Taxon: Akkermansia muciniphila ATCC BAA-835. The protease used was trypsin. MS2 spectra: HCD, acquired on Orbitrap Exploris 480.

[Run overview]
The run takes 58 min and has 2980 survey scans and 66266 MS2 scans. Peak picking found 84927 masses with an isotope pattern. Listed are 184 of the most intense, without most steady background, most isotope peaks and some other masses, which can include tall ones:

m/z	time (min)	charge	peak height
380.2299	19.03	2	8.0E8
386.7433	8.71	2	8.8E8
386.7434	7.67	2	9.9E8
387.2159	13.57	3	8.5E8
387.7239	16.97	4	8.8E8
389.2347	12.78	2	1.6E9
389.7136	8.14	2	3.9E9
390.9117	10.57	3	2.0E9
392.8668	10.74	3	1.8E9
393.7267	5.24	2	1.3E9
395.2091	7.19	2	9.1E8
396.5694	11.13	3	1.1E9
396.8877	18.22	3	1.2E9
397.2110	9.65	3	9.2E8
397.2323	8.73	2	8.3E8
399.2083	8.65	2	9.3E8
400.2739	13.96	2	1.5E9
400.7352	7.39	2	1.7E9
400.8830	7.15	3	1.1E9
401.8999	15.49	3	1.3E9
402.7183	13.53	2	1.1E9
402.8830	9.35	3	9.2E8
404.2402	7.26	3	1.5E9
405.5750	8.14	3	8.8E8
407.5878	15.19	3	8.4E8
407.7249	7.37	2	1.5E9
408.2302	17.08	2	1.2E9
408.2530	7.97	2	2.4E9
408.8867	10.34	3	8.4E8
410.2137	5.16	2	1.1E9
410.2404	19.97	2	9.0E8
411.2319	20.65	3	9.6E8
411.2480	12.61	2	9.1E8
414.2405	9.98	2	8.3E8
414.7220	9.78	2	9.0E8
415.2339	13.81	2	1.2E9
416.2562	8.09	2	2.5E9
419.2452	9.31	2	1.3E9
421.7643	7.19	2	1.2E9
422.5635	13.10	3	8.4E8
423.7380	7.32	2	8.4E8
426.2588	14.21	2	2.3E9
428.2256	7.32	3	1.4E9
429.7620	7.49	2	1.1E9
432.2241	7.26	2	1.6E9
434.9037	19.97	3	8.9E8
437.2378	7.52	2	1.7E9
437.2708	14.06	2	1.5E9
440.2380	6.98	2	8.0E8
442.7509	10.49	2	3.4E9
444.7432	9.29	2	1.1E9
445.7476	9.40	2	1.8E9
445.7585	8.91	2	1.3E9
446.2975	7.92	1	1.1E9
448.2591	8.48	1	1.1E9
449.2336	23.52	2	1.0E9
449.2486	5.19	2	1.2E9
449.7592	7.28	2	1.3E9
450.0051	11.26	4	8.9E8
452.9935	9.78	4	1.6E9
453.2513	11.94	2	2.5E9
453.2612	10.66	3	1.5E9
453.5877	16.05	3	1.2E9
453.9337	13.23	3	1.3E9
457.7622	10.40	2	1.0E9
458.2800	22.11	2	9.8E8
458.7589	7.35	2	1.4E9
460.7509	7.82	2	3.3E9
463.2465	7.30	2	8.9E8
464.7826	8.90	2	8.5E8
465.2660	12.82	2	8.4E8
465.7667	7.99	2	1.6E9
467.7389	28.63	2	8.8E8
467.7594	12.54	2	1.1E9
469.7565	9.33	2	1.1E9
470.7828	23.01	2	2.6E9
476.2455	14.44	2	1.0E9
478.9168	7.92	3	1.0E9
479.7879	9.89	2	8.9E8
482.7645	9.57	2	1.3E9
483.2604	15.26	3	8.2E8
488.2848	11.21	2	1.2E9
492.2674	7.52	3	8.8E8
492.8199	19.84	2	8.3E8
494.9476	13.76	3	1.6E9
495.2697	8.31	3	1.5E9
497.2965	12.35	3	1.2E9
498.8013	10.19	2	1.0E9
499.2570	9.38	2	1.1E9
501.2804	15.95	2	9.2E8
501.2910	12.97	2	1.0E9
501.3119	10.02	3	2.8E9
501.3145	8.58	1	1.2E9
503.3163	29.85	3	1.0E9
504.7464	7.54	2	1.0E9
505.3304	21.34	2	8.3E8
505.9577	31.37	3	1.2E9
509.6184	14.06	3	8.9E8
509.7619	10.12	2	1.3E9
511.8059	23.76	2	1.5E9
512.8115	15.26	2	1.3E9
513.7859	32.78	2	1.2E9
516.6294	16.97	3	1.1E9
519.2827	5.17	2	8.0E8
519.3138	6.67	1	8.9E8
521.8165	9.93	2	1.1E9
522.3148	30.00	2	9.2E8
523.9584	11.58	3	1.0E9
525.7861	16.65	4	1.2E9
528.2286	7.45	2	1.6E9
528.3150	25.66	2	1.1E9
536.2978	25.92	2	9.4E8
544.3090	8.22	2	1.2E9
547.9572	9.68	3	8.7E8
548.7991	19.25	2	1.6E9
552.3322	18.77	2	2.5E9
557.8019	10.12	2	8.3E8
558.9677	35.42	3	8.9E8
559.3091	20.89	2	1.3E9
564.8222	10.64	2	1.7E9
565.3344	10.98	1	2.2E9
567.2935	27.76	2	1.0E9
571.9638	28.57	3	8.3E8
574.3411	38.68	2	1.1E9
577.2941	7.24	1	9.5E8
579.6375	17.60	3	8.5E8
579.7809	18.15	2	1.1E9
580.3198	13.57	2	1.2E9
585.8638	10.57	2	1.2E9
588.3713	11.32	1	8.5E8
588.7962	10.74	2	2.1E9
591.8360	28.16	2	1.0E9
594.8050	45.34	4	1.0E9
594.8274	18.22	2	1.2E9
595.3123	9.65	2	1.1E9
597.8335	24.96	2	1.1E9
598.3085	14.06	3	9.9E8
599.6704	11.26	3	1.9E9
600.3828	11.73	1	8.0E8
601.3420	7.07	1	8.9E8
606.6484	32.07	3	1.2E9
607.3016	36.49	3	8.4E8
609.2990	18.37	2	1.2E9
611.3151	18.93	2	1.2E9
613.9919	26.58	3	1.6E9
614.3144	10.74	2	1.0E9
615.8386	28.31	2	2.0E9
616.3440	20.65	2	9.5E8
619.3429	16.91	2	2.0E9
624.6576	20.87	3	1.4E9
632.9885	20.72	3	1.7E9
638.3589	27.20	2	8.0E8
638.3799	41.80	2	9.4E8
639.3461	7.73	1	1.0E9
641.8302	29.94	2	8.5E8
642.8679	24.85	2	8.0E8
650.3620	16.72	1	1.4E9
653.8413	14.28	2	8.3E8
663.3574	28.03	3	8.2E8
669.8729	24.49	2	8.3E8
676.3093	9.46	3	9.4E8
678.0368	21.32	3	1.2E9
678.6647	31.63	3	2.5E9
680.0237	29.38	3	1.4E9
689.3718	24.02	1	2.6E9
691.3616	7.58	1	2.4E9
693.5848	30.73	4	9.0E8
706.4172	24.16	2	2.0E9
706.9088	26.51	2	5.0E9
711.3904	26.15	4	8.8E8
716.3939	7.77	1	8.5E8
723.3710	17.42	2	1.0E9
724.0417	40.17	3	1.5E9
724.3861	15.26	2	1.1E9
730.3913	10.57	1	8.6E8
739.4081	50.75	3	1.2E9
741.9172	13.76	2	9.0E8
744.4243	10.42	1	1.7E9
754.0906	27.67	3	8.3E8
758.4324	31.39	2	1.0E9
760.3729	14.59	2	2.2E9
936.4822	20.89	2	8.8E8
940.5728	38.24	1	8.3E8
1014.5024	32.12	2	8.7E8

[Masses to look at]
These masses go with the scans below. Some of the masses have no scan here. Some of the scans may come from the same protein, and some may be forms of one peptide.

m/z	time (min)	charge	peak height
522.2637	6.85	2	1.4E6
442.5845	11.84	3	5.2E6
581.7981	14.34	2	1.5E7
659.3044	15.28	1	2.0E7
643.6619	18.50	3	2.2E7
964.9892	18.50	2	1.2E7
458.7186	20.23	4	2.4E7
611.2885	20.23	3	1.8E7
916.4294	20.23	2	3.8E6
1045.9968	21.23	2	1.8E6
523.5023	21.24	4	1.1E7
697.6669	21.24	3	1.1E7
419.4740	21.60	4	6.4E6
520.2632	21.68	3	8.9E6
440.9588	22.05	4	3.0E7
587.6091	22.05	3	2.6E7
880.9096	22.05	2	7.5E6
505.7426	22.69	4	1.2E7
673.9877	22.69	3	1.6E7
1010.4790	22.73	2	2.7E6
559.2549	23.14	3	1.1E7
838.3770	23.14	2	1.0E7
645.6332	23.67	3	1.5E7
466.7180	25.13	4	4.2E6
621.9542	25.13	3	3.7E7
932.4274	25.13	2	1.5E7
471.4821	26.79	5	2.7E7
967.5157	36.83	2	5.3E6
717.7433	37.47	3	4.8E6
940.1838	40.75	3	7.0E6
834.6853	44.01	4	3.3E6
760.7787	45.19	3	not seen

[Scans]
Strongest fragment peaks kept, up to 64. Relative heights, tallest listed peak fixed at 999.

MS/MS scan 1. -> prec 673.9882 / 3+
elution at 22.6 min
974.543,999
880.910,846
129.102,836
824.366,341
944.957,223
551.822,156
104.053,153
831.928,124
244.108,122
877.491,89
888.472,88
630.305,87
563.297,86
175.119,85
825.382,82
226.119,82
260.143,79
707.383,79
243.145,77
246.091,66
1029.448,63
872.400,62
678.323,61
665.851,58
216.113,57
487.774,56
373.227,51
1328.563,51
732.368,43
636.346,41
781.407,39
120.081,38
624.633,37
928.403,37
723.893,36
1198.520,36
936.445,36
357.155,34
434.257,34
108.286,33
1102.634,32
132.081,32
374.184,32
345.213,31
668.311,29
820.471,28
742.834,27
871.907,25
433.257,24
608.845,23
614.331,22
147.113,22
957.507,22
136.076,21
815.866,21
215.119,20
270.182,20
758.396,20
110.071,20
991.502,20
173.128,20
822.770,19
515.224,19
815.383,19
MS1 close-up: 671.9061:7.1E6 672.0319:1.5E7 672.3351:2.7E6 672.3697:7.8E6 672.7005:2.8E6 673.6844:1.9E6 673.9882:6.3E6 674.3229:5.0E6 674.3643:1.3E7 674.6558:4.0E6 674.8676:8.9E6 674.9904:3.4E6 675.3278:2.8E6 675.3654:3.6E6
Possible peptides:
1. MKIYRPSDTCFDEMKR: 0.99
Marked peaks: 104.05 is imm M, 120.08 is imm F, 136.08 is imm Y, 175.12 is y1, 260.14 is b2, 373.23 is b3, 433.26 is IYR internal, 434.26 is y3, 515.22 is y8²⁺, 563.30 is y4, 630.31 is y15³⁺, 668.31 is prec-NH3³⁺, 678.32 is y5, 742.83 is y12²⁺, 824.37 is y13²⁺, 871.91 is y14-H2O²⁺, 872.40 is y14-NH3²⁺, 880.91 is y14²⁺, 928.40 is y7, 936.45 is y15-NH3²⁺, 944.96 is y15²⁺, 991.50 is b8, 1029.45 is y8, 1328.56 is y11
Likely co-fragmented peptide: MNKPGLAALNYR (2+), giving 246.09 is b2, 374.18 is b3, 636.35 is y5, 707.38 is y6, 820.47 is y7, 877.49 is y8, 974.54 is y9, 1102.63 is y10

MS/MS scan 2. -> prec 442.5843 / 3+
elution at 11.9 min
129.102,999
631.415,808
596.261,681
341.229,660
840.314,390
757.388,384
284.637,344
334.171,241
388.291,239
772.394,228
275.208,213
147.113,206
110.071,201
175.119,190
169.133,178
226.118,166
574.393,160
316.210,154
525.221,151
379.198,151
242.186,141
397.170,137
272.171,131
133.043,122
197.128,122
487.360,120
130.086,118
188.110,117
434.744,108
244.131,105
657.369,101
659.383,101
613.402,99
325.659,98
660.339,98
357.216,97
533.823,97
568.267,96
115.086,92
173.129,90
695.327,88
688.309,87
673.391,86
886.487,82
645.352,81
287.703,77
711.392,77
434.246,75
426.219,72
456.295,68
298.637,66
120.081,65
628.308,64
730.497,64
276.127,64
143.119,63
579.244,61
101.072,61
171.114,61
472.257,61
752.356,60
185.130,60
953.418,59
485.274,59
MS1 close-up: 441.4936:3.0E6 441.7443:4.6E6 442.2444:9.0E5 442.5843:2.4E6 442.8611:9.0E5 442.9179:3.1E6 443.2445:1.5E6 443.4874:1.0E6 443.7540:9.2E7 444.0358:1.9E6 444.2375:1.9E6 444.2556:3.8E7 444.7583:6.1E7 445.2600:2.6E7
Possible peptides:
1. GCVHQAVGSVLKK: 0.99
Marked peaks: 101.07 is imm Q, 110.07 is imm H, 129.10 is y1-H2O, 130.09 is y1-NH3, 133.04 is a2, 147.11 is y1, 226.12 is VGS-H2O internal, 244.13 is VGS internal, 275.21 is y2, 287.70 is y5²⁺, 298.64 is b6²⁺, 316.21 is y6²⁺, 357.22 is GSVL internal, 388.29 is y3, 397.17 is b4, 487.36 is y4, 525.22 is b5, 533.82 is y10²⁺, 568.27 is a6, 574.39 is y5, 596.26 is b6, 613.40 is y6-H2O, 631.42 is y6, 695.33 is b7, 752.36 is b8

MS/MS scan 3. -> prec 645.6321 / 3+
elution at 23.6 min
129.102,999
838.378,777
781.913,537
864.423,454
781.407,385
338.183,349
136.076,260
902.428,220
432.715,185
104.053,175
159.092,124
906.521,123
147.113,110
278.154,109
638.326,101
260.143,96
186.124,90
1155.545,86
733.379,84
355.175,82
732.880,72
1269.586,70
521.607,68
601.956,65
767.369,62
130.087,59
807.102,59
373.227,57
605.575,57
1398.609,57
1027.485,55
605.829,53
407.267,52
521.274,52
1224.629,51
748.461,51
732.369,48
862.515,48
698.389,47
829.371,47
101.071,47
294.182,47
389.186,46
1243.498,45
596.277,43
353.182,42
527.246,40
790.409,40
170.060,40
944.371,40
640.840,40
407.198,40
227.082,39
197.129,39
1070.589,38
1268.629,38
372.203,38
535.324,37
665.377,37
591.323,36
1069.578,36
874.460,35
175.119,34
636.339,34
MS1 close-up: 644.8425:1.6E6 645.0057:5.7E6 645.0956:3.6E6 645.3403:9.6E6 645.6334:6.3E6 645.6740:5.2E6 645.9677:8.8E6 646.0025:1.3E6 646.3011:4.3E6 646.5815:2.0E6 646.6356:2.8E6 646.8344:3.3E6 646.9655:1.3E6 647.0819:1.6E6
Against scan 1, the neutral mass is about 85.07 Da lighter. Recurring here: that scan's b2 and b3. Shifted by that mass, divided by the ion's charge: scan 1's y11 to 1243.50 (y10 here), y14²⁺ to 838.38 (y13²⁺ here), y15²⁺ to 902.43 (y14²⁺ here), y15³⁺ to 601.96 (y14³⁺ here).
Possible peptides:
1. MKIYRPSDTC[Propionamide]FDEMK: 0.70
Marked peaks: 104.05 is imm M, 129.10 is y1-H2O, 130.09 is y1-NH3, 136.08 is imm Y, 147.11 is y1, 260.14 is b2, 278.15 is y2, 338.18 is b5-NH3²⁺, 373.23 is b3, 389.19 is y3-H2O, 407.20 is y3, 601.96 is y14³⁺, 829.37 is b13²⁺, 838.38 is y13²⁺, 902.43 is y14²⁺, 1243.50 is y10

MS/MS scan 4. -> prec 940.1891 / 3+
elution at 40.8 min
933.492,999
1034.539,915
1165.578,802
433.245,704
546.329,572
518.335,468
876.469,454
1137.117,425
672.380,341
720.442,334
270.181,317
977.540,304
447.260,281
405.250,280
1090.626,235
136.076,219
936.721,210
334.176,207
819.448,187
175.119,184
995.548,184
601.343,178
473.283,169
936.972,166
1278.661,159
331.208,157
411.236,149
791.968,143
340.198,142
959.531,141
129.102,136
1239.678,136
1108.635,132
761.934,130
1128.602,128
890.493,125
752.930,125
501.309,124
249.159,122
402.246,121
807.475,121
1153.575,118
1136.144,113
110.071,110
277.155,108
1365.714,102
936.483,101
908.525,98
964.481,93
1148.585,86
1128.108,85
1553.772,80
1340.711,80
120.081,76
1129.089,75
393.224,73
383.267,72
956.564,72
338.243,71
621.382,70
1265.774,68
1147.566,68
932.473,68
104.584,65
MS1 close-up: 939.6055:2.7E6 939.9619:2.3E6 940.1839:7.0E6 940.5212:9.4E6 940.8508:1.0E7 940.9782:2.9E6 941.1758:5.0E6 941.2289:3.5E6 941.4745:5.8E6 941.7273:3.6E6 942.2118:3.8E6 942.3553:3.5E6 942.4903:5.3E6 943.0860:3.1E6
Possible peptides:
1. VGIYIPGGKAPLVSTSIMTGGFAQAAGVR: 0.90
Marked peaks: 120.08 is imm F, 129.10 is a2, 136.08 is imm Y, 175.12 is y1, 249.16 is IY-CO internal, 270.18 is b3, 277.16 is IY internal, 331.21 is y3, 334.18 is GIY internal, 340.20 is PGGK internal, 402.25 is y4, 405.25 is a4, 411.24 is PGGKA internal, 433.25 is b4, 447.26 is GIYI internal, 473.28 is y5, 518.34 is a5, 546.33 is b5, 601.34 is y6, 672.38 is y7, 761.93 is b16-H2O²⁺, 819.45 is y8, 876.47 is y9, 933.49 is y10, 956.56 is b10, 1034.54 is y11, 1128.11 is y24-H2O²⁺, 1128.60 is y24-NH3²⁺, 1137.12 is y24²⁺, 1147.57 is y12-H2O, 1165.58 is y12, 1265.77 is b13, 1278.66 is y13, 1553.77 is y16

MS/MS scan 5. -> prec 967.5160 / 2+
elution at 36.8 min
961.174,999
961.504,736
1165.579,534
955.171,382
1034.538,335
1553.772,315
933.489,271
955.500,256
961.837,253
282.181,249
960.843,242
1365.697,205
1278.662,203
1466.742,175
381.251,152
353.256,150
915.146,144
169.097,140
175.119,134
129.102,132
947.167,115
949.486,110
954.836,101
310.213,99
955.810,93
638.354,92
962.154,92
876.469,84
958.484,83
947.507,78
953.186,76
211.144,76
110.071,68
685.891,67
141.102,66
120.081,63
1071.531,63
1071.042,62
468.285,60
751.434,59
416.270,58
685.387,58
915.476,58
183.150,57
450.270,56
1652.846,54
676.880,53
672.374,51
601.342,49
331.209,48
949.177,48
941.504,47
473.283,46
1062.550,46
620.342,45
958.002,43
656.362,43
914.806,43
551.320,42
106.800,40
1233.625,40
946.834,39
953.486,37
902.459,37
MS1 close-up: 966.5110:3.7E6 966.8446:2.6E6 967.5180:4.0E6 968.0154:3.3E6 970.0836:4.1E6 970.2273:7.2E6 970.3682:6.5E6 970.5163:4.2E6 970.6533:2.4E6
Compared with scan 4, the neutral mass is about 884.53 Da lighter. Shared peaks include that scan's y6, y7, y9, y10, y11, y12, y13 and y16. Moved by the same mass: scan 4's b13 to 381.25 (b4 here).
Possible peptides:
1. APLVSTSIMTGGFAQAAGVR: 0.99
Marked peaks: 120.08 is imm F, 141.10 is a2, 169.10 is b2, 175.12 is y1, 183.15 is PL-CO internal, 211.14 is PL internal, 282.18 is b3, 310.21 is PLV internal, 331.21 is y3, 353.26 is a4, 381.25 is b4, 450.27 is b5-H2O, 468.29 is b5, 473.28 is y5, 551.32 is b6-H2O, 601.34 is y6, 638.35 is b7-H2O, 656.36 is b7, 672.37 is y7, 751.43 is b8-H2O, 876.47 is y9, 933.49 is y10, 1034.54 is y11, 1165.58 is y12, 1278.66 is y13, 1365.70 is y14, 1466.74 is y15, 1553.77 is y16, 1652.85 is y17

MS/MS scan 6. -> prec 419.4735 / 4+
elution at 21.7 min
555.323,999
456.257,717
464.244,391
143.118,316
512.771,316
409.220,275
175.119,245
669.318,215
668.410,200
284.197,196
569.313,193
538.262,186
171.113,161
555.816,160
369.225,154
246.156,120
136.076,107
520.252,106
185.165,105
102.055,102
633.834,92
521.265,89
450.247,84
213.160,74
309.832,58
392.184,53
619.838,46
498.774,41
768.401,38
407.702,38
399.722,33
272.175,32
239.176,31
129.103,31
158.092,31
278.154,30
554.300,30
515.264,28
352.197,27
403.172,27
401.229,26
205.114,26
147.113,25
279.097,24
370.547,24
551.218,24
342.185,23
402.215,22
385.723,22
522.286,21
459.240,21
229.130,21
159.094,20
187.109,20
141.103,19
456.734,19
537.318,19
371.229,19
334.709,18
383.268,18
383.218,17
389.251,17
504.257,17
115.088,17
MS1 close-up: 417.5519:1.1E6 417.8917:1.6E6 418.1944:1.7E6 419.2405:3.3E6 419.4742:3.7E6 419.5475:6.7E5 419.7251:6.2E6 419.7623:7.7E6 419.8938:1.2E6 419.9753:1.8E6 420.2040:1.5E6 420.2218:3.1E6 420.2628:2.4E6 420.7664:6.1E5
Possible peptides:
1. LWGRREEPLEYAR: 0.99
Marked peaks: 102.06 is imm E, 136.08 is imm Y, 158.09 is y1-NH3, 159.09 is imm W, 175.12 is y1, 205.11 is y3²⁺, 229.13 is y2-NH3, 246.16 is y2, 272.18 is a2, 309.83 is b7³⁺, 342.19 is b8³⁺, 399.72 is b6²⁺, 409.22 is y3, 459.24 is y11³⁺, 464.24 is b7²⁺, 504.26 is b8-NH3²⁺, 512.77 is b8²⁺, 520.25 is y4-H2O, 521.27 is y12³⁺, 538.26 is y4, 569.31 is b9²⁺, 633.83 is b10²⁺
Likely co-fragmented peptide: GLIVSPPR (2+), giving 171.11 is b2, 284.20 is b3, 369.23 is y3, 383.27 is b4, 456.26 is y4, 555.32 is y5, 668.41 is y6

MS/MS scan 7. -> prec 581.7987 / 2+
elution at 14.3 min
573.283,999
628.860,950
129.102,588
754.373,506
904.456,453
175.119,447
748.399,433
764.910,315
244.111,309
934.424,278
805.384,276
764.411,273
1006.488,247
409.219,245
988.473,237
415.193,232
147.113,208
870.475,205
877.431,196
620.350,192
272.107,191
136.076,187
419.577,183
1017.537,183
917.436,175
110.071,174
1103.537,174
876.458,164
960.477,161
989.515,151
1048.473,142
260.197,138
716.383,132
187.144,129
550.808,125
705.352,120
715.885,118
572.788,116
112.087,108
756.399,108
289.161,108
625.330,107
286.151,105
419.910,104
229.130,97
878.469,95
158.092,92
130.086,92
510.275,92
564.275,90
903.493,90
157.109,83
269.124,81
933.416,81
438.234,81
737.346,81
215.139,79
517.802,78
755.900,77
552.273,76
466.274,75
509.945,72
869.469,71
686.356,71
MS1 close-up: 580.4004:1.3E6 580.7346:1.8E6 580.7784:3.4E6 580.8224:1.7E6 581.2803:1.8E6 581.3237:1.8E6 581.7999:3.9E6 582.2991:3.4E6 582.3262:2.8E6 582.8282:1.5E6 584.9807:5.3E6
Possible peptides:
1. REEPLEYAR: 0.99
Marked peaks: 112.09 is imm R-NH3, 136.08 is imm Y, 157.11 is y1-H2O, 158.09 is y1-NH3, 175.12 is y1, 229.13 is y2-NH3, 269.12 is b2-NH3, 286.15 is b2, 409.22 is y3, 415.19 is b3, 572.79 is prec-H2O²⁺, 573.28 is prec-NH3²⁺, 625.33 is b5, 737.35 is b6-NH3, 748.40 is y6, 754.37 is b6, 917.44 is b7, 960.48 is a8, 988.47 is b8, 1006.49 is y8

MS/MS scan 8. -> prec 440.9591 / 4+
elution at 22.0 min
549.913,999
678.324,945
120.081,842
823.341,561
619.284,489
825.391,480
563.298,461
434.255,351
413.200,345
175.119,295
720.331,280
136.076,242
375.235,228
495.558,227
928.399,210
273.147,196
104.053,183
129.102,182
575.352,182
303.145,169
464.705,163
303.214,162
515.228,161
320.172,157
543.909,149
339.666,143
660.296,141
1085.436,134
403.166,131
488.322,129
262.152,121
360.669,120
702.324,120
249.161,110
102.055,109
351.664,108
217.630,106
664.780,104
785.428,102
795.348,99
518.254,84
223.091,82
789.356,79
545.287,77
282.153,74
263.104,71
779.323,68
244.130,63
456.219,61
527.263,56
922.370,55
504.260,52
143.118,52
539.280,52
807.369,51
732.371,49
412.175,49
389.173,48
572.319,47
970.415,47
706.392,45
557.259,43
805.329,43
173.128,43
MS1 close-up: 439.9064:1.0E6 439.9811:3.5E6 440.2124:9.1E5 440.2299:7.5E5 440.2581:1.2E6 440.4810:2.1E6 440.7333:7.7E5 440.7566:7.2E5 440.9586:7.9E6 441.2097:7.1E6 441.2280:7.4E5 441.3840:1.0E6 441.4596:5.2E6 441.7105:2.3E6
Compared with scan 1, the neutral mass is about 259.14 Da lighter. The peaks in common include that scan's y1, y3, y4, y5, y7 and y8²⁺. Shifted by that mass: that scan's b8 to 732.37 (b6 here).
Possible peptides:
1. IYRPSDTCFDEMKR: 0.99
Marked peaks: 102.06 is imm E, 104.05 is imm M, 120.08 is imm F, 136.08 is imm Y, 175.12 is y1, 217.63 is y3²⁺, 249.16 is a2, 263.10 is FD internal, 273.15 is y4-H2O²⁺, 282.15 is y4²⁺, 303.21 is y2, 320.17 is YR internal, 339.67 is y5²⁺, 413.20 is y6²⁺, 434.26 is y3, 456.22 is RPSD internal, 464.71 is y7²⁺, 495.56 is y12³⁺, 504.26 is YRPS internal, 515.23 is y8²⁺, 545.29 is y4-H2O, 549.91 is y13³⁺, 563.30 is y4, 664.78 is y11²⁺, 678.32 is y5, 732.37 is b6, 825.39 is y6, 928.40 is y7

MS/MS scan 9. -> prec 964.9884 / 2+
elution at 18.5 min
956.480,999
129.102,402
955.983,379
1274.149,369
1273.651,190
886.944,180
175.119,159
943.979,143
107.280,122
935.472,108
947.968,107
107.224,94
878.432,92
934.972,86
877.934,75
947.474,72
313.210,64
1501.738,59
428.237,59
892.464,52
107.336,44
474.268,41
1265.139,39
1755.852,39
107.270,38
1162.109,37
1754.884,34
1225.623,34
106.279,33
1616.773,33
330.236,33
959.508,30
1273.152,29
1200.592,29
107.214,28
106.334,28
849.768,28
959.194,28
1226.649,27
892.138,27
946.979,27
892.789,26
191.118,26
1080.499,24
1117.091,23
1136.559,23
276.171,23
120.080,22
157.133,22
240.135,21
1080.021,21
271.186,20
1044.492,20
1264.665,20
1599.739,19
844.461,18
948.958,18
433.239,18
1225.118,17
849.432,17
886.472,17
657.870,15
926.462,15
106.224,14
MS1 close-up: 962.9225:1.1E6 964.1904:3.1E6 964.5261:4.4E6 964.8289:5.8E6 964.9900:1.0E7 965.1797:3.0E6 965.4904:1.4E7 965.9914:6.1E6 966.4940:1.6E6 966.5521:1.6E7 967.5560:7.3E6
Possible peptides:
1. RRDWSGVNAQGVEVAER: 0.90
Marked peaks: 175.12 is y1, 313.21 is b2, 428.24 is b3, 474.27 is y4, 877.93 is b16²⁺, 878.43 is y16-NH3²⁺, 886.94 is y16²⁺, 955.98 is prec-H2O²⁺, 956.48 is prec-NH3²⁺, 1501.74 is y14, 1599.74 is y15-NH3, 1616.77 is y15, 1755.85 is y16-NH3

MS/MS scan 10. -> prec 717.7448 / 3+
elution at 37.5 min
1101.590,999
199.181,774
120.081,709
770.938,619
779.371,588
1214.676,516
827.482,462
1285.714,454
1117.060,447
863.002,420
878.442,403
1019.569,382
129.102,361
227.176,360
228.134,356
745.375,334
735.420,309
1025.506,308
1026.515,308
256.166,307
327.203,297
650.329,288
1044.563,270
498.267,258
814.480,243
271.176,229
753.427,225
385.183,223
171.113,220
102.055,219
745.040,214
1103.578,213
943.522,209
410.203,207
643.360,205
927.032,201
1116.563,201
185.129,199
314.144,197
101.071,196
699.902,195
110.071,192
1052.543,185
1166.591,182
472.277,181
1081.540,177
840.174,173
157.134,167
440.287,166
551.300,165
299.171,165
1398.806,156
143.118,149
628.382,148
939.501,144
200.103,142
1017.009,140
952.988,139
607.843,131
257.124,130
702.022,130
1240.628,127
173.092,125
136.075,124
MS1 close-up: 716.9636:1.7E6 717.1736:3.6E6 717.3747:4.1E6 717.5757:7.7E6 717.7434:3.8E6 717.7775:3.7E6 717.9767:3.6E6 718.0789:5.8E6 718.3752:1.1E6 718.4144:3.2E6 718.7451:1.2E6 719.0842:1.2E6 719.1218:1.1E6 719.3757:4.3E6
Possible peptides:
1. IGGAQAIAALALGTESVRPVEK: 0.99
Marked peaks: 101.07 is imm Q, 102.06 is imm E, 129.10 is y1-H2O, 143.12 is a2, 157.13 is AI-CO internal, 171.11 is b2, 185.13 is AI internal, 200.10 is AQ internal, 228.13 is b3, 256.17 is AIA internal, 257.12 is GAQ internal, 271.18 is a4, 299.17 is b4, 314.14 is GGAQ internal, 327.20 is AIAA internal, 410.20 is b5-NH3, 472.28 is y4, 498.27 is b6, 551.30 is y10²⁺, 607.84 is y11²⁺, 628.38 is y5, 643.36 is y12²⁺, 699.90 is y13²⁺, 735.42 is y14²⁺, 753.43 is b9, 770.94 is y15²⁺, 814.48 is y7, 827.48 is y16²⁺, 863.00 is y17²⁺, 927.03 is y18²⁺, 943.52 is y8, 1019.57 is y21²⁺, 1044.56 is y9, 1101.59 is y10, 1214.68 is y11, 1285.71 is y12, 1398.81 is y13

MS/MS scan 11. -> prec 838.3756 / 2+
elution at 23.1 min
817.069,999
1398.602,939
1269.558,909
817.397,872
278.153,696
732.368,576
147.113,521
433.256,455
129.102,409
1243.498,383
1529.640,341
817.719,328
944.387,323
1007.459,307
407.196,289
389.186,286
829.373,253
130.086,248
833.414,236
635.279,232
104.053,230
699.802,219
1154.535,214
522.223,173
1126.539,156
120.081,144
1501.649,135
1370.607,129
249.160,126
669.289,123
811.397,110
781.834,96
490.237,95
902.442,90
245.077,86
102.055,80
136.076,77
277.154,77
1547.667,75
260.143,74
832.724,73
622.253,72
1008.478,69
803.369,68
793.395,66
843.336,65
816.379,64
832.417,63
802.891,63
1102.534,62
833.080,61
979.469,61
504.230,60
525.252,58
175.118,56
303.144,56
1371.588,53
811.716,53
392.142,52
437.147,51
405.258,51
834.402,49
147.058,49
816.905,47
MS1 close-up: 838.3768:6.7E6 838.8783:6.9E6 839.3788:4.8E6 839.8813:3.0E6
Compared with scan 8, the neutral mass is about 85.07 Da lighter. Shared peaks include that scan's b6. Shifted by that mass, divided by the ion's charge: scan 8's y7 to 843.34 (y6 here), y11²⁺ to 622.25 (y10²⁺ here).
Possible peptides:
1. IYRPSDTC[Propionamide]FDEMK: 0.90
Marked peaks: 102.06 is imm E, 104.05 is imm M, 120.08 is imm F, 129.10 is y1-H2O, 130.09 is y1-NH3, 136.08 is imm Y, 147.11 is y1, 245.08 is DE internal, 249.16 is a2, 260.14 is y2-H2O, 277.15 is b2, 278.15 is y2, 389.19 is y3-H2O, 392.14 is FDE internal, 405.26 is a3, 407.20 is y3, 433.26 is b3, 437.15 is C[Propionamide]FD internal, 504.23 is b8²⁺, 522.22 is y4, 622.25 is y10²⁺, 635.28 is b10²⁺, 669.29 is y5, 699.80 is b11²⁺, 732.37 is b6, 781.83 is y12²⁺, 829.37 is prec-H2O²⁺, 833.41 is b7, 843.34 is y6, 944.39 is y7, 979.47 is a8, 1007.46 is b8, 1126.54 is a9, 1154.54 is b9, 1243.50 is y10, 1269.56 is b10, 1370.61 is a11, 1398.60 is b11, 1501.65 is a12, 1529.64 is b12

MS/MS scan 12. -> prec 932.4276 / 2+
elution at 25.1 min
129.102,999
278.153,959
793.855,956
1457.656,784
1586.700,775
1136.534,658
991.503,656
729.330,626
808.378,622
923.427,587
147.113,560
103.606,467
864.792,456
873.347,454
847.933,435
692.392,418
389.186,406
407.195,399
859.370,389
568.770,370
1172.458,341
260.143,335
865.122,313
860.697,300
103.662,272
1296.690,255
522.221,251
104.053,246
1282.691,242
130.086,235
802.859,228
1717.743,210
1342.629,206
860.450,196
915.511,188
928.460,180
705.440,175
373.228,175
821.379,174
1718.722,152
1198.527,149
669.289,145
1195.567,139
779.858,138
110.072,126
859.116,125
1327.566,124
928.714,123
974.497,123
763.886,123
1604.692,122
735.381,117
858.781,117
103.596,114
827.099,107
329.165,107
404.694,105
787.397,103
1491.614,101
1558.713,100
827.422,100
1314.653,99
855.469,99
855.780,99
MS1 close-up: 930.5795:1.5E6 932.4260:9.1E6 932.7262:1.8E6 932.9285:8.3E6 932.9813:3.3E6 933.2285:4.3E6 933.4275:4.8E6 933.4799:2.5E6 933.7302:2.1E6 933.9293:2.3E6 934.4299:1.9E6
Compared with scan 1, the neutral mass is about 156.10 Da lighter. Shared peaks include that scan's b2, b3 and b8. Shifted by that mass: scan 1's y3 to 278.15 (y2 here), y4 to 407.20 (y3 here), y5 to 522.22 (y4 here), y8 to 873.35 (y7 here), y11 to 1172.46 (y10 here).
Possible peptides:
1. MKIYRPSDTCFDEMK: 0.99
Marked peaks: 104.05 is imm M, 129.10 is y1-H2O, 130.09 is y1-NH3, 147.11 is y1, 260.14 is b2, 278.15 is y2, 373.23 is b3, 389.19 is y3-H2O, 407.20 is y3, 522.22 is y4, 669.29 is y5, 692.39 is b5, 729.33 is b12²⁺, 793.86 is b13²⁺, 802.86 is y13²⁺, 859.37 is b14²⁺, 873.35 is y7, 923.43 is prec-H2O²⁺, 991.50 is b8, 1172.46 is y10, 1195.57 is b10, 1342.63 is b11, 1457.66 is b12, 1491.61 is y12, 1558.71 is a13, 1586.70 is b13, 1604.69 is y13, 1717.74 is b14

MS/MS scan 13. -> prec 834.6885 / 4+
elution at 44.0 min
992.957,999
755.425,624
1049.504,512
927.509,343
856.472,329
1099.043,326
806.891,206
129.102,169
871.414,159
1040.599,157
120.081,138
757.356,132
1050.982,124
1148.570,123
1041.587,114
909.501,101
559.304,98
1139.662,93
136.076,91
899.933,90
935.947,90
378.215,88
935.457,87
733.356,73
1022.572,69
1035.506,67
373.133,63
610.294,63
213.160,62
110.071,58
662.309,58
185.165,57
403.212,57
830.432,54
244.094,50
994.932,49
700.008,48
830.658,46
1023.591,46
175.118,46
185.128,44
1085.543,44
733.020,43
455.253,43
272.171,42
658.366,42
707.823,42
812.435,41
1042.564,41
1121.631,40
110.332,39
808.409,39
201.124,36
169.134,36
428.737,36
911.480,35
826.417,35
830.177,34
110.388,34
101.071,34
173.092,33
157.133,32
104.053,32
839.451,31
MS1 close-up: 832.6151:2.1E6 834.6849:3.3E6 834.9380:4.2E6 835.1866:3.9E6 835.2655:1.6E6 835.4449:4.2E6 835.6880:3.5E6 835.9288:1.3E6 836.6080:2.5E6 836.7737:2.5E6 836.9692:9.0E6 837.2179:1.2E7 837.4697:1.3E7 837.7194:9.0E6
Possible peptides:
1. SSGAAHVASTRMEEVVEGADLVVLATPVGVMPR: 0.99
Marked peaks: 104.05 is imm M, 110.07 is imm H, 157.13 is LA-CO internal, 173.09 is AT internal, 175.12 is y1, 185.13 is LA internal, 185.17 is LV-CO internal, 213.16 is LV internal, 244.09 is GAD internal, 272.17 is y2, 373.13 is EGAD internal, 378.22 is y7²⁺, 403.21 is y3, 428.74 is y8²⁺, 455.25 is y9-H2O²⁺, 559.30 is y5, 610.29 is b7, 658.37 is y6, 662.31 is b20³⁺, 700.01 is b21³⁺, 707.82 is b14²⁺, 733.02 is b22³⁺, 733.36 is b22³⁺ M+1, 755.43 is y7, 757.36 is b15²⁺, 806.89 is b16²⁺, 830.18 is prec-H2O⁴⁺, 830.43 is prec-NH3⁴⁺, 839.45 is y8-NH3, 856.47 is y8, 871.41 is b17²⁺, 899.93 is b18²⁺, 909.50 is y9-H2O, 927.51 is y9, 935.46 is b19²⁺, 992.96 is b20²⁺, 1022.57 is y10-H2O, 1040.60 is y10, 1049.50 is b21²⁺, 1099.04 is b22²⁺, 1139.66 is y11, 1148.57 is b23²⁺

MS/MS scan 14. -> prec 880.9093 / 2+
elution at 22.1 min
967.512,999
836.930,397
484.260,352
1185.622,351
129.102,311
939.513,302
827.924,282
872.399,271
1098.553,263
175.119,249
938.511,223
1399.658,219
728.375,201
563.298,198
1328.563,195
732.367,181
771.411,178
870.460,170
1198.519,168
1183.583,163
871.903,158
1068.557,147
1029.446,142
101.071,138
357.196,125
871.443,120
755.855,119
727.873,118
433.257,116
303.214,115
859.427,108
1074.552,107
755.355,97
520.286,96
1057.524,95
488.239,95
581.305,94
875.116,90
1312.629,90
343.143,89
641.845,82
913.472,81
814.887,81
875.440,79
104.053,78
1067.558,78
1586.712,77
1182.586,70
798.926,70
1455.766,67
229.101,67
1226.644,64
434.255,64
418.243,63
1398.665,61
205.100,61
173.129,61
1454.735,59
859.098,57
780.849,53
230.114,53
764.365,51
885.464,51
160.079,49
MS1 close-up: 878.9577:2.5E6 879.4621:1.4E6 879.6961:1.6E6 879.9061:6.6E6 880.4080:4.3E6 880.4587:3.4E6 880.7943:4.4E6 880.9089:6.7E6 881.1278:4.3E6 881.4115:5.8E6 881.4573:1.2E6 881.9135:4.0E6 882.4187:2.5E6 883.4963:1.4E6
The same neutral mass as scan 8, at another charge and at about the same time. Recurring here: scan 8's b6, y1, y2, y3 and y4.
Possible peptides:
1. IYRPSDTCFDEMKR: 0.90
Marked peaks: 104.05 is imm M, 175.12 is y1, 303.21 is y2, 433.26 is b3, 434.26 is y3, 563.30 is y4, 732.37 is b6, 871.90 is prec-H2O²⁺, 872.40 is prec-NH3²⁺, 1029.45 is y8, 1198.52 is b10, 1328.56 is y11, 1586.71 is b13
Likely co-fragmented peptide: SLAERVQESGKPMKMPPLNAYHR (3+), giving 870.46 is y7, 913.47 is b8, 967.51 is y8, 1057.52 is b10, 1098.55 is y9, 1185.62 is b11, 1226.64 is y10, 1454.74 is y12

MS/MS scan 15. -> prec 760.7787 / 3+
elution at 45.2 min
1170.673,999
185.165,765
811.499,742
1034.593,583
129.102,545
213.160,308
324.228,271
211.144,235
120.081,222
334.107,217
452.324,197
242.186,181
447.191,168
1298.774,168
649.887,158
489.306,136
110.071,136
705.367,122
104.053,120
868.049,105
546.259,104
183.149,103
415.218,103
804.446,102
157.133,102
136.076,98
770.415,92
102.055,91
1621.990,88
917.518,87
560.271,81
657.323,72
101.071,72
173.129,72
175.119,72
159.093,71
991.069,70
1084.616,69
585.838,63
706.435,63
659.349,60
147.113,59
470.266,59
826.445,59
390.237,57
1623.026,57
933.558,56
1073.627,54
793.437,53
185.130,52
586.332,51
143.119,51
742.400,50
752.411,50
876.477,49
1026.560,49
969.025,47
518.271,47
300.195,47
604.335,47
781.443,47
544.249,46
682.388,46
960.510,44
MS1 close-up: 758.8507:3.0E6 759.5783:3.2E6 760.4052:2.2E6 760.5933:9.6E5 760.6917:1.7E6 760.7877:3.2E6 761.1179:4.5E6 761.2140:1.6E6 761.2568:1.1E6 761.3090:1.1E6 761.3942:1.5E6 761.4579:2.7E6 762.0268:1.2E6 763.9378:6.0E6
Possible peptides:
1. LVSDMLPLLKPGVLVTDVGSVK: 0.99
Marked peaks: 104.05 is imm M, 129.10 is y1-H2O, 147.11 is y1, 183.15 is LP-CO internal, 185.17 is a2, 211.14 is LP internal, 213.16 is b2, 242.19 is LK internal, 300.20 is b3, 324.23 is LPL internal, 334.11 is SDM internal, 390.24 is y4, 415.22 is b4, 447.19 is SDML internal, 452.32 is PLLK internal, 489.31 is y5, 546.26 is b5, 585.84 is y12²⁺, 604.34 is y6, 649.89 is y13²⁺, 659.35 is b6, 705.37 is y7, 706.44 is y14²⁺, 804.45 is y8, 811.50 is y16²⁺, 868.05 is y17²⁺, 917.52 is y9, 933.56 is y18²⁺, 991.07 is y19²⁺, 1034.59 is y20²⁺, 1073.63 is y11, 1170.67 is y12, 1298.77 is y13, 1621.99 is y16

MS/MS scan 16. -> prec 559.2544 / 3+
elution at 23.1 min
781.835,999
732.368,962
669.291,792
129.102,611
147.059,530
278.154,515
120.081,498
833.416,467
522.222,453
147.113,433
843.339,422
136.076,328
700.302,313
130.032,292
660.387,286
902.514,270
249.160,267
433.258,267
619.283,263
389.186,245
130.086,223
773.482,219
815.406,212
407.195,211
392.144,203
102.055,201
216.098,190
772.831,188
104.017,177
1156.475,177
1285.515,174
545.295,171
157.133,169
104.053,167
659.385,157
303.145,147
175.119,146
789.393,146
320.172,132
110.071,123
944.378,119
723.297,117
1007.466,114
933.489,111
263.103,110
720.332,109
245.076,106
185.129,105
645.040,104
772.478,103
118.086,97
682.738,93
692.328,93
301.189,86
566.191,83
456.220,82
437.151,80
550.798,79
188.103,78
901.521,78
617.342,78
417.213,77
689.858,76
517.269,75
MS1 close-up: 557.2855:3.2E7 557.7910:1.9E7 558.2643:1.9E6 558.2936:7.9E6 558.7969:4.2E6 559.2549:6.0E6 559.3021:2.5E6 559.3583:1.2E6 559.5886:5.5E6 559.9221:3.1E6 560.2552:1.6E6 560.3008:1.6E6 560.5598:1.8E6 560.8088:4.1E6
Same neutral mass as scan 11, at another charge and at about the same time. The peaks in common include scan 11's y1, y2, y3, y4, y5, y6, y7 and y12²⁺.
Possible peptides:
1. IYRPSDTC[Propionamide]FDEMK: 0.90
Marked peaks: 102.06 is imm E, 104.05 is imm M, 120.08 is imm F, 129.10 is y1-H2O, 130.09 is y1-NH3, 136.08 is imm Y, 147.11 is y1, 245.08 is DE internal, 249.16 is a2, 263.10 is FD internal, 278.15 is y2, 320.17 is YR internal, 389.19 is y3-H2O, 392.14 is FDE internal, 407.20 is y3, 417.21 is b7²⁺, 433.26 is b3, 437.15 is C[Propionamide]FD internal, 456.22 is RPSD internal, 522.22 is y4, 566.19 is C[Propionamide]FDE internal, 617.34 is b5, 669.29 is y5, 700.30 is y11²⁺, 732.37 is b6, 772.83 is y12-H2O²⁺, 781.84 is y12²⁺, 815.41 is b7-H2O, 833.42 is b7, 843.34 is y6, 944.38 is y7, 1007.47 is b8

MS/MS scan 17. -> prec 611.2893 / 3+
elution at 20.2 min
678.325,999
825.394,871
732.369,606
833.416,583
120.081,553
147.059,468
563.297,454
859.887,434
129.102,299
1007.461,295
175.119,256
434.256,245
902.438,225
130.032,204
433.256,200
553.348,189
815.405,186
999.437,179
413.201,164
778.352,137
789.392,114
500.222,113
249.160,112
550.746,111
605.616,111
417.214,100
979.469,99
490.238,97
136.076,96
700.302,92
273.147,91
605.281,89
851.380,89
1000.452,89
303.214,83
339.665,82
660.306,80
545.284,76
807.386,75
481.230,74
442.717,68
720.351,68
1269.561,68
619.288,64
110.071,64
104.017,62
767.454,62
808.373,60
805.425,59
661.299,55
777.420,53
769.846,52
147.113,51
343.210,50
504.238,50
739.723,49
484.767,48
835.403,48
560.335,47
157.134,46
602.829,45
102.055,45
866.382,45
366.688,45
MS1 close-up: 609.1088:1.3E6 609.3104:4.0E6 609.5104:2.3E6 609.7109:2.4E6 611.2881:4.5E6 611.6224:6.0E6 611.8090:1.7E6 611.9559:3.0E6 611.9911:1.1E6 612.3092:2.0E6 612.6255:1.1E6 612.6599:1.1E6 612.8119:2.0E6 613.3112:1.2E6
Compared with scan 8, this peptide measures about 71.04 Da heavier. The peaks in common include that scan's y1, y2, y3, y4, y5, y5²⁺, y6 and y6²⁺. Shifted by that mass, divided by the ion's charge: that scan's y7 to 999.44, y7²⁺ to 500.22, y8²⁺ to 550.75, y11²⁺ to 700.30.
Possible peptides:
1. IYRPSDTC[Propionamide]FDEMKR: 0.90
Marked peaks: 102.06 is imm E, 120.08 is imm F, 136.08 is imm Y, 175.12 is y1, 249.16 is a2, 273.15 is y4-H2O²⁺, 303.21 is y2, 339.67 is y5²⁺, 366.69 is b6²⁺, 413.20 is y6²⁺, 417.21 is b7²⁺, 433.26 is b3, 434.26 is y3, 500.22 is y7²⁺, 504.24 is b8²⁺, 545.28 is y4-H2O, 550.75 is y8²⁺, 563.30 is y4, 605.28 is prec-H2O³⁺, 605.62 is prec-NH3³⁺, 660.31 is y5-H2O, 661.30 is y5-NH3, 678.33 is y5, 700.30 is y11²⁺, 732.37 is b6, 769.85 is y12-NH3²⁺, 778.35 is y12²⁺, 805.43 is a7, 807.39 is y6-H2O, 808.37 is y6-NH3, 815.41 is b7-H2O, 825.39 is y6, 833.42 is b7, 851.38 is y13-NH3²⁺, 859.89 is y13²⁺, 979.47 is a8, 999.44 is y7, 1007.46 is b8, 1269.56 is b10

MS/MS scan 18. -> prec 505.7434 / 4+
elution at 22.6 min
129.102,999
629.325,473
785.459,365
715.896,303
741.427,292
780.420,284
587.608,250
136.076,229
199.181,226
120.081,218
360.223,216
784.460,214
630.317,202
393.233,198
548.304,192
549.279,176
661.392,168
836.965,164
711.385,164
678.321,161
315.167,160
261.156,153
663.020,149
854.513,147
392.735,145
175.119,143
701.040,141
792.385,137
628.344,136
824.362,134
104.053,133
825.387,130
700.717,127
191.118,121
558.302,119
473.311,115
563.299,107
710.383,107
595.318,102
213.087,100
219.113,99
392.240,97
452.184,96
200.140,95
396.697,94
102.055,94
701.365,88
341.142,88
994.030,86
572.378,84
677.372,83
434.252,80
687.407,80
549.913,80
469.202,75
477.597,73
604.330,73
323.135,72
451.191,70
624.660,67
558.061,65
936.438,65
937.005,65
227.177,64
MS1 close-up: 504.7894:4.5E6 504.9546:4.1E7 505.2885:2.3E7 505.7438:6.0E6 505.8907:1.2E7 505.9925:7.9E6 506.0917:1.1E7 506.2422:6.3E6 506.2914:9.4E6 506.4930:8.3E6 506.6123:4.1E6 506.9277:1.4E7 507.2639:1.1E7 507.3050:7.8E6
Same neutral mass as scan 1, at another charge and at about the same time. Recurring here: scan 1's y1, y3, y4, y5, y13²⁺ and y15³⁺.
Possible peptides:
1. MKIYRPSDTCFDEMKR: 0.99
Marked peaks: 102.06 is imm E, 104.05 is imm M, 120.08 is imm F, 136.08 is imm Y, 175.12 is y1, 434.25 is y3, 549.91 is y13³⁺, 563.30 is y4, 587.61 is y14³⁺, 630.32 is y15³⁺, 678.32 is y5, 824.36 is y13²⁺, 825.39 is y6, 936.44 is y15-NH3²⁺
Likely co-fragmented peptide: EGATQKIPDVIVGGK (3+), giving 261.16 is y3, 360.22 is y4, 473.31 is y5, 572.38 is y6, 687.41 is y7, 784.46 is y8

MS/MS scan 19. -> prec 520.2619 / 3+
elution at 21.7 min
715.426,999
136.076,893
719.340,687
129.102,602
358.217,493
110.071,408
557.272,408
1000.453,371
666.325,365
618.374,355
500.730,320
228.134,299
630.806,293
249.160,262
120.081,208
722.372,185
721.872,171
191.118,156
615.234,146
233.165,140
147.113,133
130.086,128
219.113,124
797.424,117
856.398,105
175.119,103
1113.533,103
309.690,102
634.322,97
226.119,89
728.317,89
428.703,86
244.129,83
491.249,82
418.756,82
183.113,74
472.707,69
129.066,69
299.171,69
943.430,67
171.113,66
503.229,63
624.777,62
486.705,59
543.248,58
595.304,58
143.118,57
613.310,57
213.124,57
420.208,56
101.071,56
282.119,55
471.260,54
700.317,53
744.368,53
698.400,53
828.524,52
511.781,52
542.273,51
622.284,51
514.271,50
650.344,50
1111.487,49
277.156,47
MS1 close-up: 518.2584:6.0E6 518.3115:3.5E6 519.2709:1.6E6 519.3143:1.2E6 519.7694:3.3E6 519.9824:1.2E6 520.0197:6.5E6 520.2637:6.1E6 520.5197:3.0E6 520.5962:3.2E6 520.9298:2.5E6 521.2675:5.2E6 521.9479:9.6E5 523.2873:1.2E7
Possible peptides:
1. AGVAFIGSHPMAGSEK: 0.99
Marked peaks: 101.07 is a2, 110.07 is imm H, 120.08 is imm F, 129.07 is b2, 129.10 is y1-H2O, 130.09 is y1-NH3, 143.12 is VA-CO internal, 147.11 is y1, 171.11 is VA internal, 191.12 is AF-CO internal, 219.11 is AF internal, 228.13 is b3, 282.12 is GSH internal, 299.17 is b4, 420.21 is y4, 428.70 is y8²⁺, 491.25 is y5, 500.73 is y10²⁺, 557.27 is y11²⁺, 622.28 is y6, 630.81 is y12²⁺, 666.33 is y13²⁺, 719.34 is y7, 744.37 is y15²⁺, 856.40 is y8, 943.43 is y9, 1000.45 is y10, 1113.53 is y11
Likely co-fragmented peptide: YLDKNPGGYCHIPPAKFR (4+), giving 175.12 is y1, 277.16 is b2, 618.37 is y5, 634.32 is b5, 715.43 is y6, 1111.49 is b10

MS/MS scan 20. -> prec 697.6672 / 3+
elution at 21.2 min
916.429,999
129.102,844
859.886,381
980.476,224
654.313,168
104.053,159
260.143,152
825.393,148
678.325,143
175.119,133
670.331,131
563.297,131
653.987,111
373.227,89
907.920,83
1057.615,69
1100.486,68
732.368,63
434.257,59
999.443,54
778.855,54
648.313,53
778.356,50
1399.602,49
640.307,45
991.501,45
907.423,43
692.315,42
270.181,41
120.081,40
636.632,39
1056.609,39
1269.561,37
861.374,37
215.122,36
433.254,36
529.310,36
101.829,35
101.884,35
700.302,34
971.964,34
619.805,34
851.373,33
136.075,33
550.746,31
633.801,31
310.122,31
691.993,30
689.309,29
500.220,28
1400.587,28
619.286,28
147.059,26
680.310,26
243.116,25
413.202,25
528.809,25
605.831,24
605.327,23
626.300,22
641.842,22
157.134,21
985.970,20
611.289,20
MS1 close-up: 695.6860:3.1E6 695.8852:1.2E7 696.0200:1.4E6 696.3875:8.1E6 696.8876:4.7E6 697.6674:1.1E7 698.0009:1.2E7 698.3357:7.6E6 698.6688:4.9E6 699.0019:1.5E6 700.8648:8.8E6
Compared with scan 18, this peptide measures about 71.04 Da heavier. The peaks in common include scan 18's y1, y3, y4, y5 and y6. Shifted by that mass, divided by the ion's charge: scan 18's y13²⁺ to 859.89, y14³⁺ to 611.29, y15³⁺ to 653.99.
Possible peptides:
1. MKIYRPSDTC[Propionamide]FDEMKR: 0.90
Marked peaks: 104.05 is imm M, 120.08 is imm F, 136.08 is imm Y, 175.12 is y1, 243.12 is b2-NH3, 260.14 is b2, 373.23 is b3, 413.20 is y6²⁺, 433.25 is IYR internal, 434.26 is y3, 500.22 is y7²⁺, 550.75 is y8²⁺, 563.30 is y4, 611.29 is y14³⁺, 633.80 is b10²⁺, 653.99 is y15³⁺, 678.33 is y5, 691.99 is prec-NH3³⁺, 700.30 is y11²⁺, 778.36 is y12²⁺, 778.86 is y12²⁺ M+1, 825.39 is y6, 851.37 is y13-NH3²⁺, 859.89 is y13²⁺, 907.42 is y14-H2O²⁺, 907.92 is y14-NH3²⁺, 916.43 is y14²⁺, 971.96 is y15-NH3²⁺, 980.48 is y15²⁺, 991.50 is b8, 999.44 is y7, 1100.49 is y8, 1399.60 is y11

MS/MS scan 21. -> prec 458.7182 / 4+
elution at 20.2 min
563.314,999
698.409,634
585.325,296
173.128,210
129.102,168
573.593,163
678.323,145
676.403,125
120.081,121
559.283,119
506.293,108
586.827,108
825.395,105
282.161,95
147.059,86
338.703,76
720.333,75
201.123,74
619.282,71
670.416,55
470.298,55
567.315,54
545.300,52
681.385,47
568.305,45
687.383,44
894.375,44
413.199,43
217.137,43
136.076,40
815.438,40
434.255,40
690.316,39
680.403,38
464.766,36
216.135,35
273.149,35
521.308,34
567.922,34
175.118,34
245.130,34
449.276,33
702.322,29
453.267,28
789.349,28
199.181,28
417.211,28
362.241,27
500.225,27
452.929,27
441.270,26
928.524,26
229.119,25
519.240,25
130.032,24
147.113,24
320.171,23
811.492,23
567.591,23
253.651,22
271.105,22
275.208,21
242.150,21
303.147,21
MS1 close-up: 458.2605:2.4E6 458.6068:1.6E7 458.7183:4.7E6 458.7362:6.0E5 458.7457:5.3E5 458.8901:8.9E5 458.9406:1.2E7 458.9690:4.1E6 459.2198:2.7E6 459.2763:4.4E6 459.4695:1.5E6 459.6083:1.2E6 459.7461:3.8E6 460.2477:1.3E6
Same neutral mass as scan 17, in a different charge state and at about the same time. The peaks in common include scan 17's b7²⁺, y1, y3, y5, y6, y6²⁺ and y7²⁺.
Possible peptides:
1. IYRPSDTC[Propionamide]FDEMKR: 0.90
Marked peaks: 120.08 is imm F, 136.08 is imm Y, 175.12 is y1, 273.15 is y4-H2O²⁺, 413.20 is y6²⁺, 417.21 is b7²⁺, 434.26 is y3, 500.23 is y7²⁺, 519.24 is y12³⁺, 573.59 is y13³⁺, 678.32 is y5, 825.40 is y6

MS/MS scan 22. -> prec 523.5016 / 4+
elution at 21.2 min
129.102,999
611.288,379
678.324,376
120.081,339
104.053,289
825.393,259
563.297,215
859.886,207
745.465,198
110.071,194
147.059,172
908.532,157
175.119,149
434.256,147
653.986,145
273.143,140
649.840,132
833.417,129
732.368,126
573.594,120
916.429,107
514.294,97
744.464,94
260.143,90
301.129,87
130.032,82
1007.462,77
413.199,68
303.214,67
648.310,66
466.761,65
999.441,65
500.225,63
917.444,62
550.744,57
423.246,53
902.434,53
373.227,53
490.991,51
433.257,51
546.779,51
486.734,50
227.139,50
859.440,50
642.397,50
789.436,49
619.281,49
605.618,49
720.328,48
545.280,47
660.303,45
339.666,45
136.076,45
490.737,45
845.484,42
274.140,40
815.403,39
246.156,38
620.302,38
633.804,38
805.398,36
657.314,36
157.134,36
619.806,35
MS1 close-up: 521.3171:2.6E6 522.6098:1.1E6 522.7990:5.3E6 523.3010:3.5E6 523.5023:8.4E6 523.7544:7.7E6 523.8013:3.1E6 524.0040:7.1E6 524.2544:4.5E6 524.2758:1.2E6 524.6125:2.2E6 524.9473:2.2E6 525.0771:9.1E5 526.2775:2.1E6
The same neutral mass as scan 20, in a different charge state and at about the same time. Recurring here: scan 20's y6²⁺, y7, y7²⁺, y8²⁺, y13²⁺, y14²⁺, y14³⁺ and y15³⁺.
Possible peptides:
1. MKIYRPSDTC[Propionamide]FDEMKR: 0.90
Marked peaks: 104.05 is imm M, 120.08 is imm F, 136.08 is imm Y, 175.12 is y1, 260.14 is b2, 273.14 is y4-H2O²⁺, 303.21 is y2, 339.67 is y5²⁺, 373.23 is b3, 413.20 is y6²⁺, 433.26 is IYR internal, 434.26 is y3, 500.23 is y7²⁺, 546.78 is b9²⁺, 550.74 is y8²⁺, 563.30 is y4, 573.59 is y13³⁺, 611.29 is y14³⁺, 633.80 is b10²⁺, 653.99 is y15³⁺, 678.32 is y5, 825.39 is y6, 859.89 is y13²⁺, 916.43 is y14²⁺, 999.44 is y7

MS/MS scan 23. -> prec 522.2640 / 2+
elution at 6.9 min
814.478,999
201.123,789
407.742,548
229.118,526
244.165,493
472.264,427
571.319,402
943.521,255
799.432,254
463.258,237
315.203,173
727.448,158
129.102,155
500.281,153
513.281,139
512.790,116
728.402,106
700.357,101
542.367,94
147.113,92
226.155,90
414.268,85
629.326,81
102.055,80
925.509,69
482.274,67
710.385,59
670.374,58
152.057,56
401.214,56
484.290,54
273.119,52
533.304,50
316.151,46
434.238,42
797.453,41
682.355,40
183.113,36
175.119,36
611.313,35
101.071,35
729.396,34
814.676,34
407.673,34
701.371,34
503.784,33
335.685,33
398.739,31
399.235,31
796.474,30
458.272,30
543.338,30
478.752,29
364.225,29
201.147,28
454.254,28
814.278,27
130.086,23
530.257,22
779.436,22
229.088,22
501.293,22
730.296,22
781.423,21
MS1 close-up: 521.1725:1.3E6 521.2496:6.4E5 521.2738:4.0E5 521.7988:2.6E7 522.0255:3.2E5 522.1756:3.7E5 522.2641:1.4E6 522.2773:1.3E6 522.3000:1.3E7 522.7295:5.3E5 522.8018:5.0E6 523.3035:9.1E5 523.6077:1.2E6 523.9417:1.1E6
Possible peptides:
1. SSGAAHVASTR: 0.90
Marked peaks: 175.12 is y1, 335.69 is y6²⁺, 434.24 is y4, 478.75 is y10²⁺, 533.30 is y5, 670.37 is y6
Likely co-fragmented peptide: VESGQKVAPK (2+), giving 147.11 is y1, 229.12 is b2, 244.17 is y2, 315.20 is y3, 316.15 is b3, 542.37 is y5, 629.33 is b6, 727.45 is y7, 799.43 is b8, 814.48 is y8, 943.52 is y9

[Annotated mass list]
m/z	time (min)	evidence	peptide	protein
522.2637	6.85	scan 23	SSGAAHVASTR	Prephenate dehydrogenase (B2UMX0)
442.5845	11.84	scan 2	GCVHQAVGSVLKK	Prephenate dehydrogenase (B2UMX0)
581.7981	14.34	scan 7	REEPLEYAR	Prephenate dehydrogenase (B2UMX0)
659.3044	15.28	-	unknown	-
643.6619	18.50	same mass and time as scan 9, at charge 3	RRDWSGVNAQGVEVAER	Histidinol dehydrogenase (B2UMH6)
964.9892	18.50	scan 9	RRDWSGVNAQGVEVAER	Histidinol dehydrogenase (B2UMH6)
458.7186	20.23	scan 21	IYRPSDTC[Propionamide]FDEMKR	Histidinol dehydrogenase (B2UMH6)
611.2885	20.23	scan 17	IYRPSDTC[Propionamide]FDEMKR	Histidinol dehydrogenase (B2UMH6)
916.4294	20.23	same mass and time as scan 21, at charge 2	IYRPSDTC[Propionamide]FDEMKR	Histidinol dehydrogenase (B2UMH6)
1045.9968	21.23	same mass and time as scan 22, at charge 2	MKIYRPSDTC[Propionamide]FDEMKR	Histidinol dehydrogenase (B2UMH6)
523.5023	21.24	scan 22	MKIYRPSDTC[Propionamide]FDEMKR	Histidinol dehydrogenase (B2UMH6)
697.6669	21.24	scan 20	MKIYRPSDTC[Propionamide]FDEMKR	Histidinol dehydrogenase (B2UMH6)
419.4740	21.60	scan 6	LWGRREEPLEYAR	Prephenate dehydrogenase (B2UMX0)
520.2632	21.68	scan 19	AGVAFIGSHPMAGSEK	Prephenate dehydrogenase (B2UMX0)
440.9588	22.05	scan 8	IYRPSDTCFDEMKR	Histidinol dehydrogenase (B2UMH6)
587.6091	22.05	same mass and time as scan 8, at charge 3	IYRPSDTCFDEMKR	Histidinol dehydrogenase (B2UMH6)
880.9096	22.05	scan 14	IYRPSDTCFDEMKR	Histidinol dehydrogenase (B2UMH6)
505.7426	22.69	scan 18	MKIYRPSDTCFDEMKR	Histidinol dehydrogenase (B2UMH6)
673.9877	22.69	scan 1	MKIYRPSDTCFDEMKR	Histidinol dehydrogenase (B2UMH6)
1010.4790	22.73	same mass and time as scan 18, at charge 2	MKIYRPSDTCFDEMKR	Histidinol dehydrogenase (B2UMH6)
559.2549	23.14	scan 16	IYRPSDTC[Propionamide]FDEMK	Histidinol dehydrogenase (B2UMH6)
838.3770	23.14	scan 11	IYRPSDTC[Propionamide]FDEMK	Histidinol dehydrogenase (B2UMH6)
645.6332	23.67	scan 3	MKIYRPSDTC[Propionamide]FDEMK (uncertain)	Histidinol dehydrogenase (B2UMH6), if the peptide is right
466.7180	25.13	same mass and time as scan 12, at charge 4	MKIYRPSDTCFDEMK	Histidinol dehydrogenase (B2UMH6)
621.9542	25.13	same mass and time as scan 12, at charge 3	MKIYRPSDTCFDEMK	Histidinol dehydrogenase (B2UMH6)
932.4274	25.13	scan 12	MKIYRPSDTCFDEMK	Histidinol dehydrogenase (B2UMH6)
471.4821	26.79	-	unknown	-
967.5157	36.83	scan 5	APLVSTSIMTGGFAQAAGVR	Histidinol dehydrogenase (B2UMH6)
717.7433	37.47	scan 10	IGGAQAIAALALGTESVRPVEK	Histidinol dehydrogenase (B2UMH6)
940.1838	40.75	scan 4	VGIYIPGGKAPLVSTSIMTGGFAQAAGVR	Histidinol dehydrogenase (B2UMH6)
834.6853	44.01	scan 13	SSGAAHVASTRMEEVVEGADLVVLATPVGVMPR	Prephenate dehydrogenase (B2UMX0)
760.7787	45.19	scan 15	LVSDMLPLLKPGVLVTDVGSVK	Prephenate dehydrogenase (B2UMX0)

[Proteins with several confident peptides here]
- Scans 1, 4, 5, 8, 9, 10, 11, 12, 14, 16, 17, 18, 20, 21 and 22: 8 peptides of Histidinol dehydrogenase (Amuc_1714, B2UMH6). These scans cover residues 1-16, 102-118, 125-153 and 186-207 of its 432 residues. Scan 3 may belong here too.
- Scans 2, 6, 7, 13, 15, 19 and 23: 7 peptides of Prephenate dehydrogenase (Amuc_0337, B2UMX0). These scans cover residues 41-137 of its 295 residues.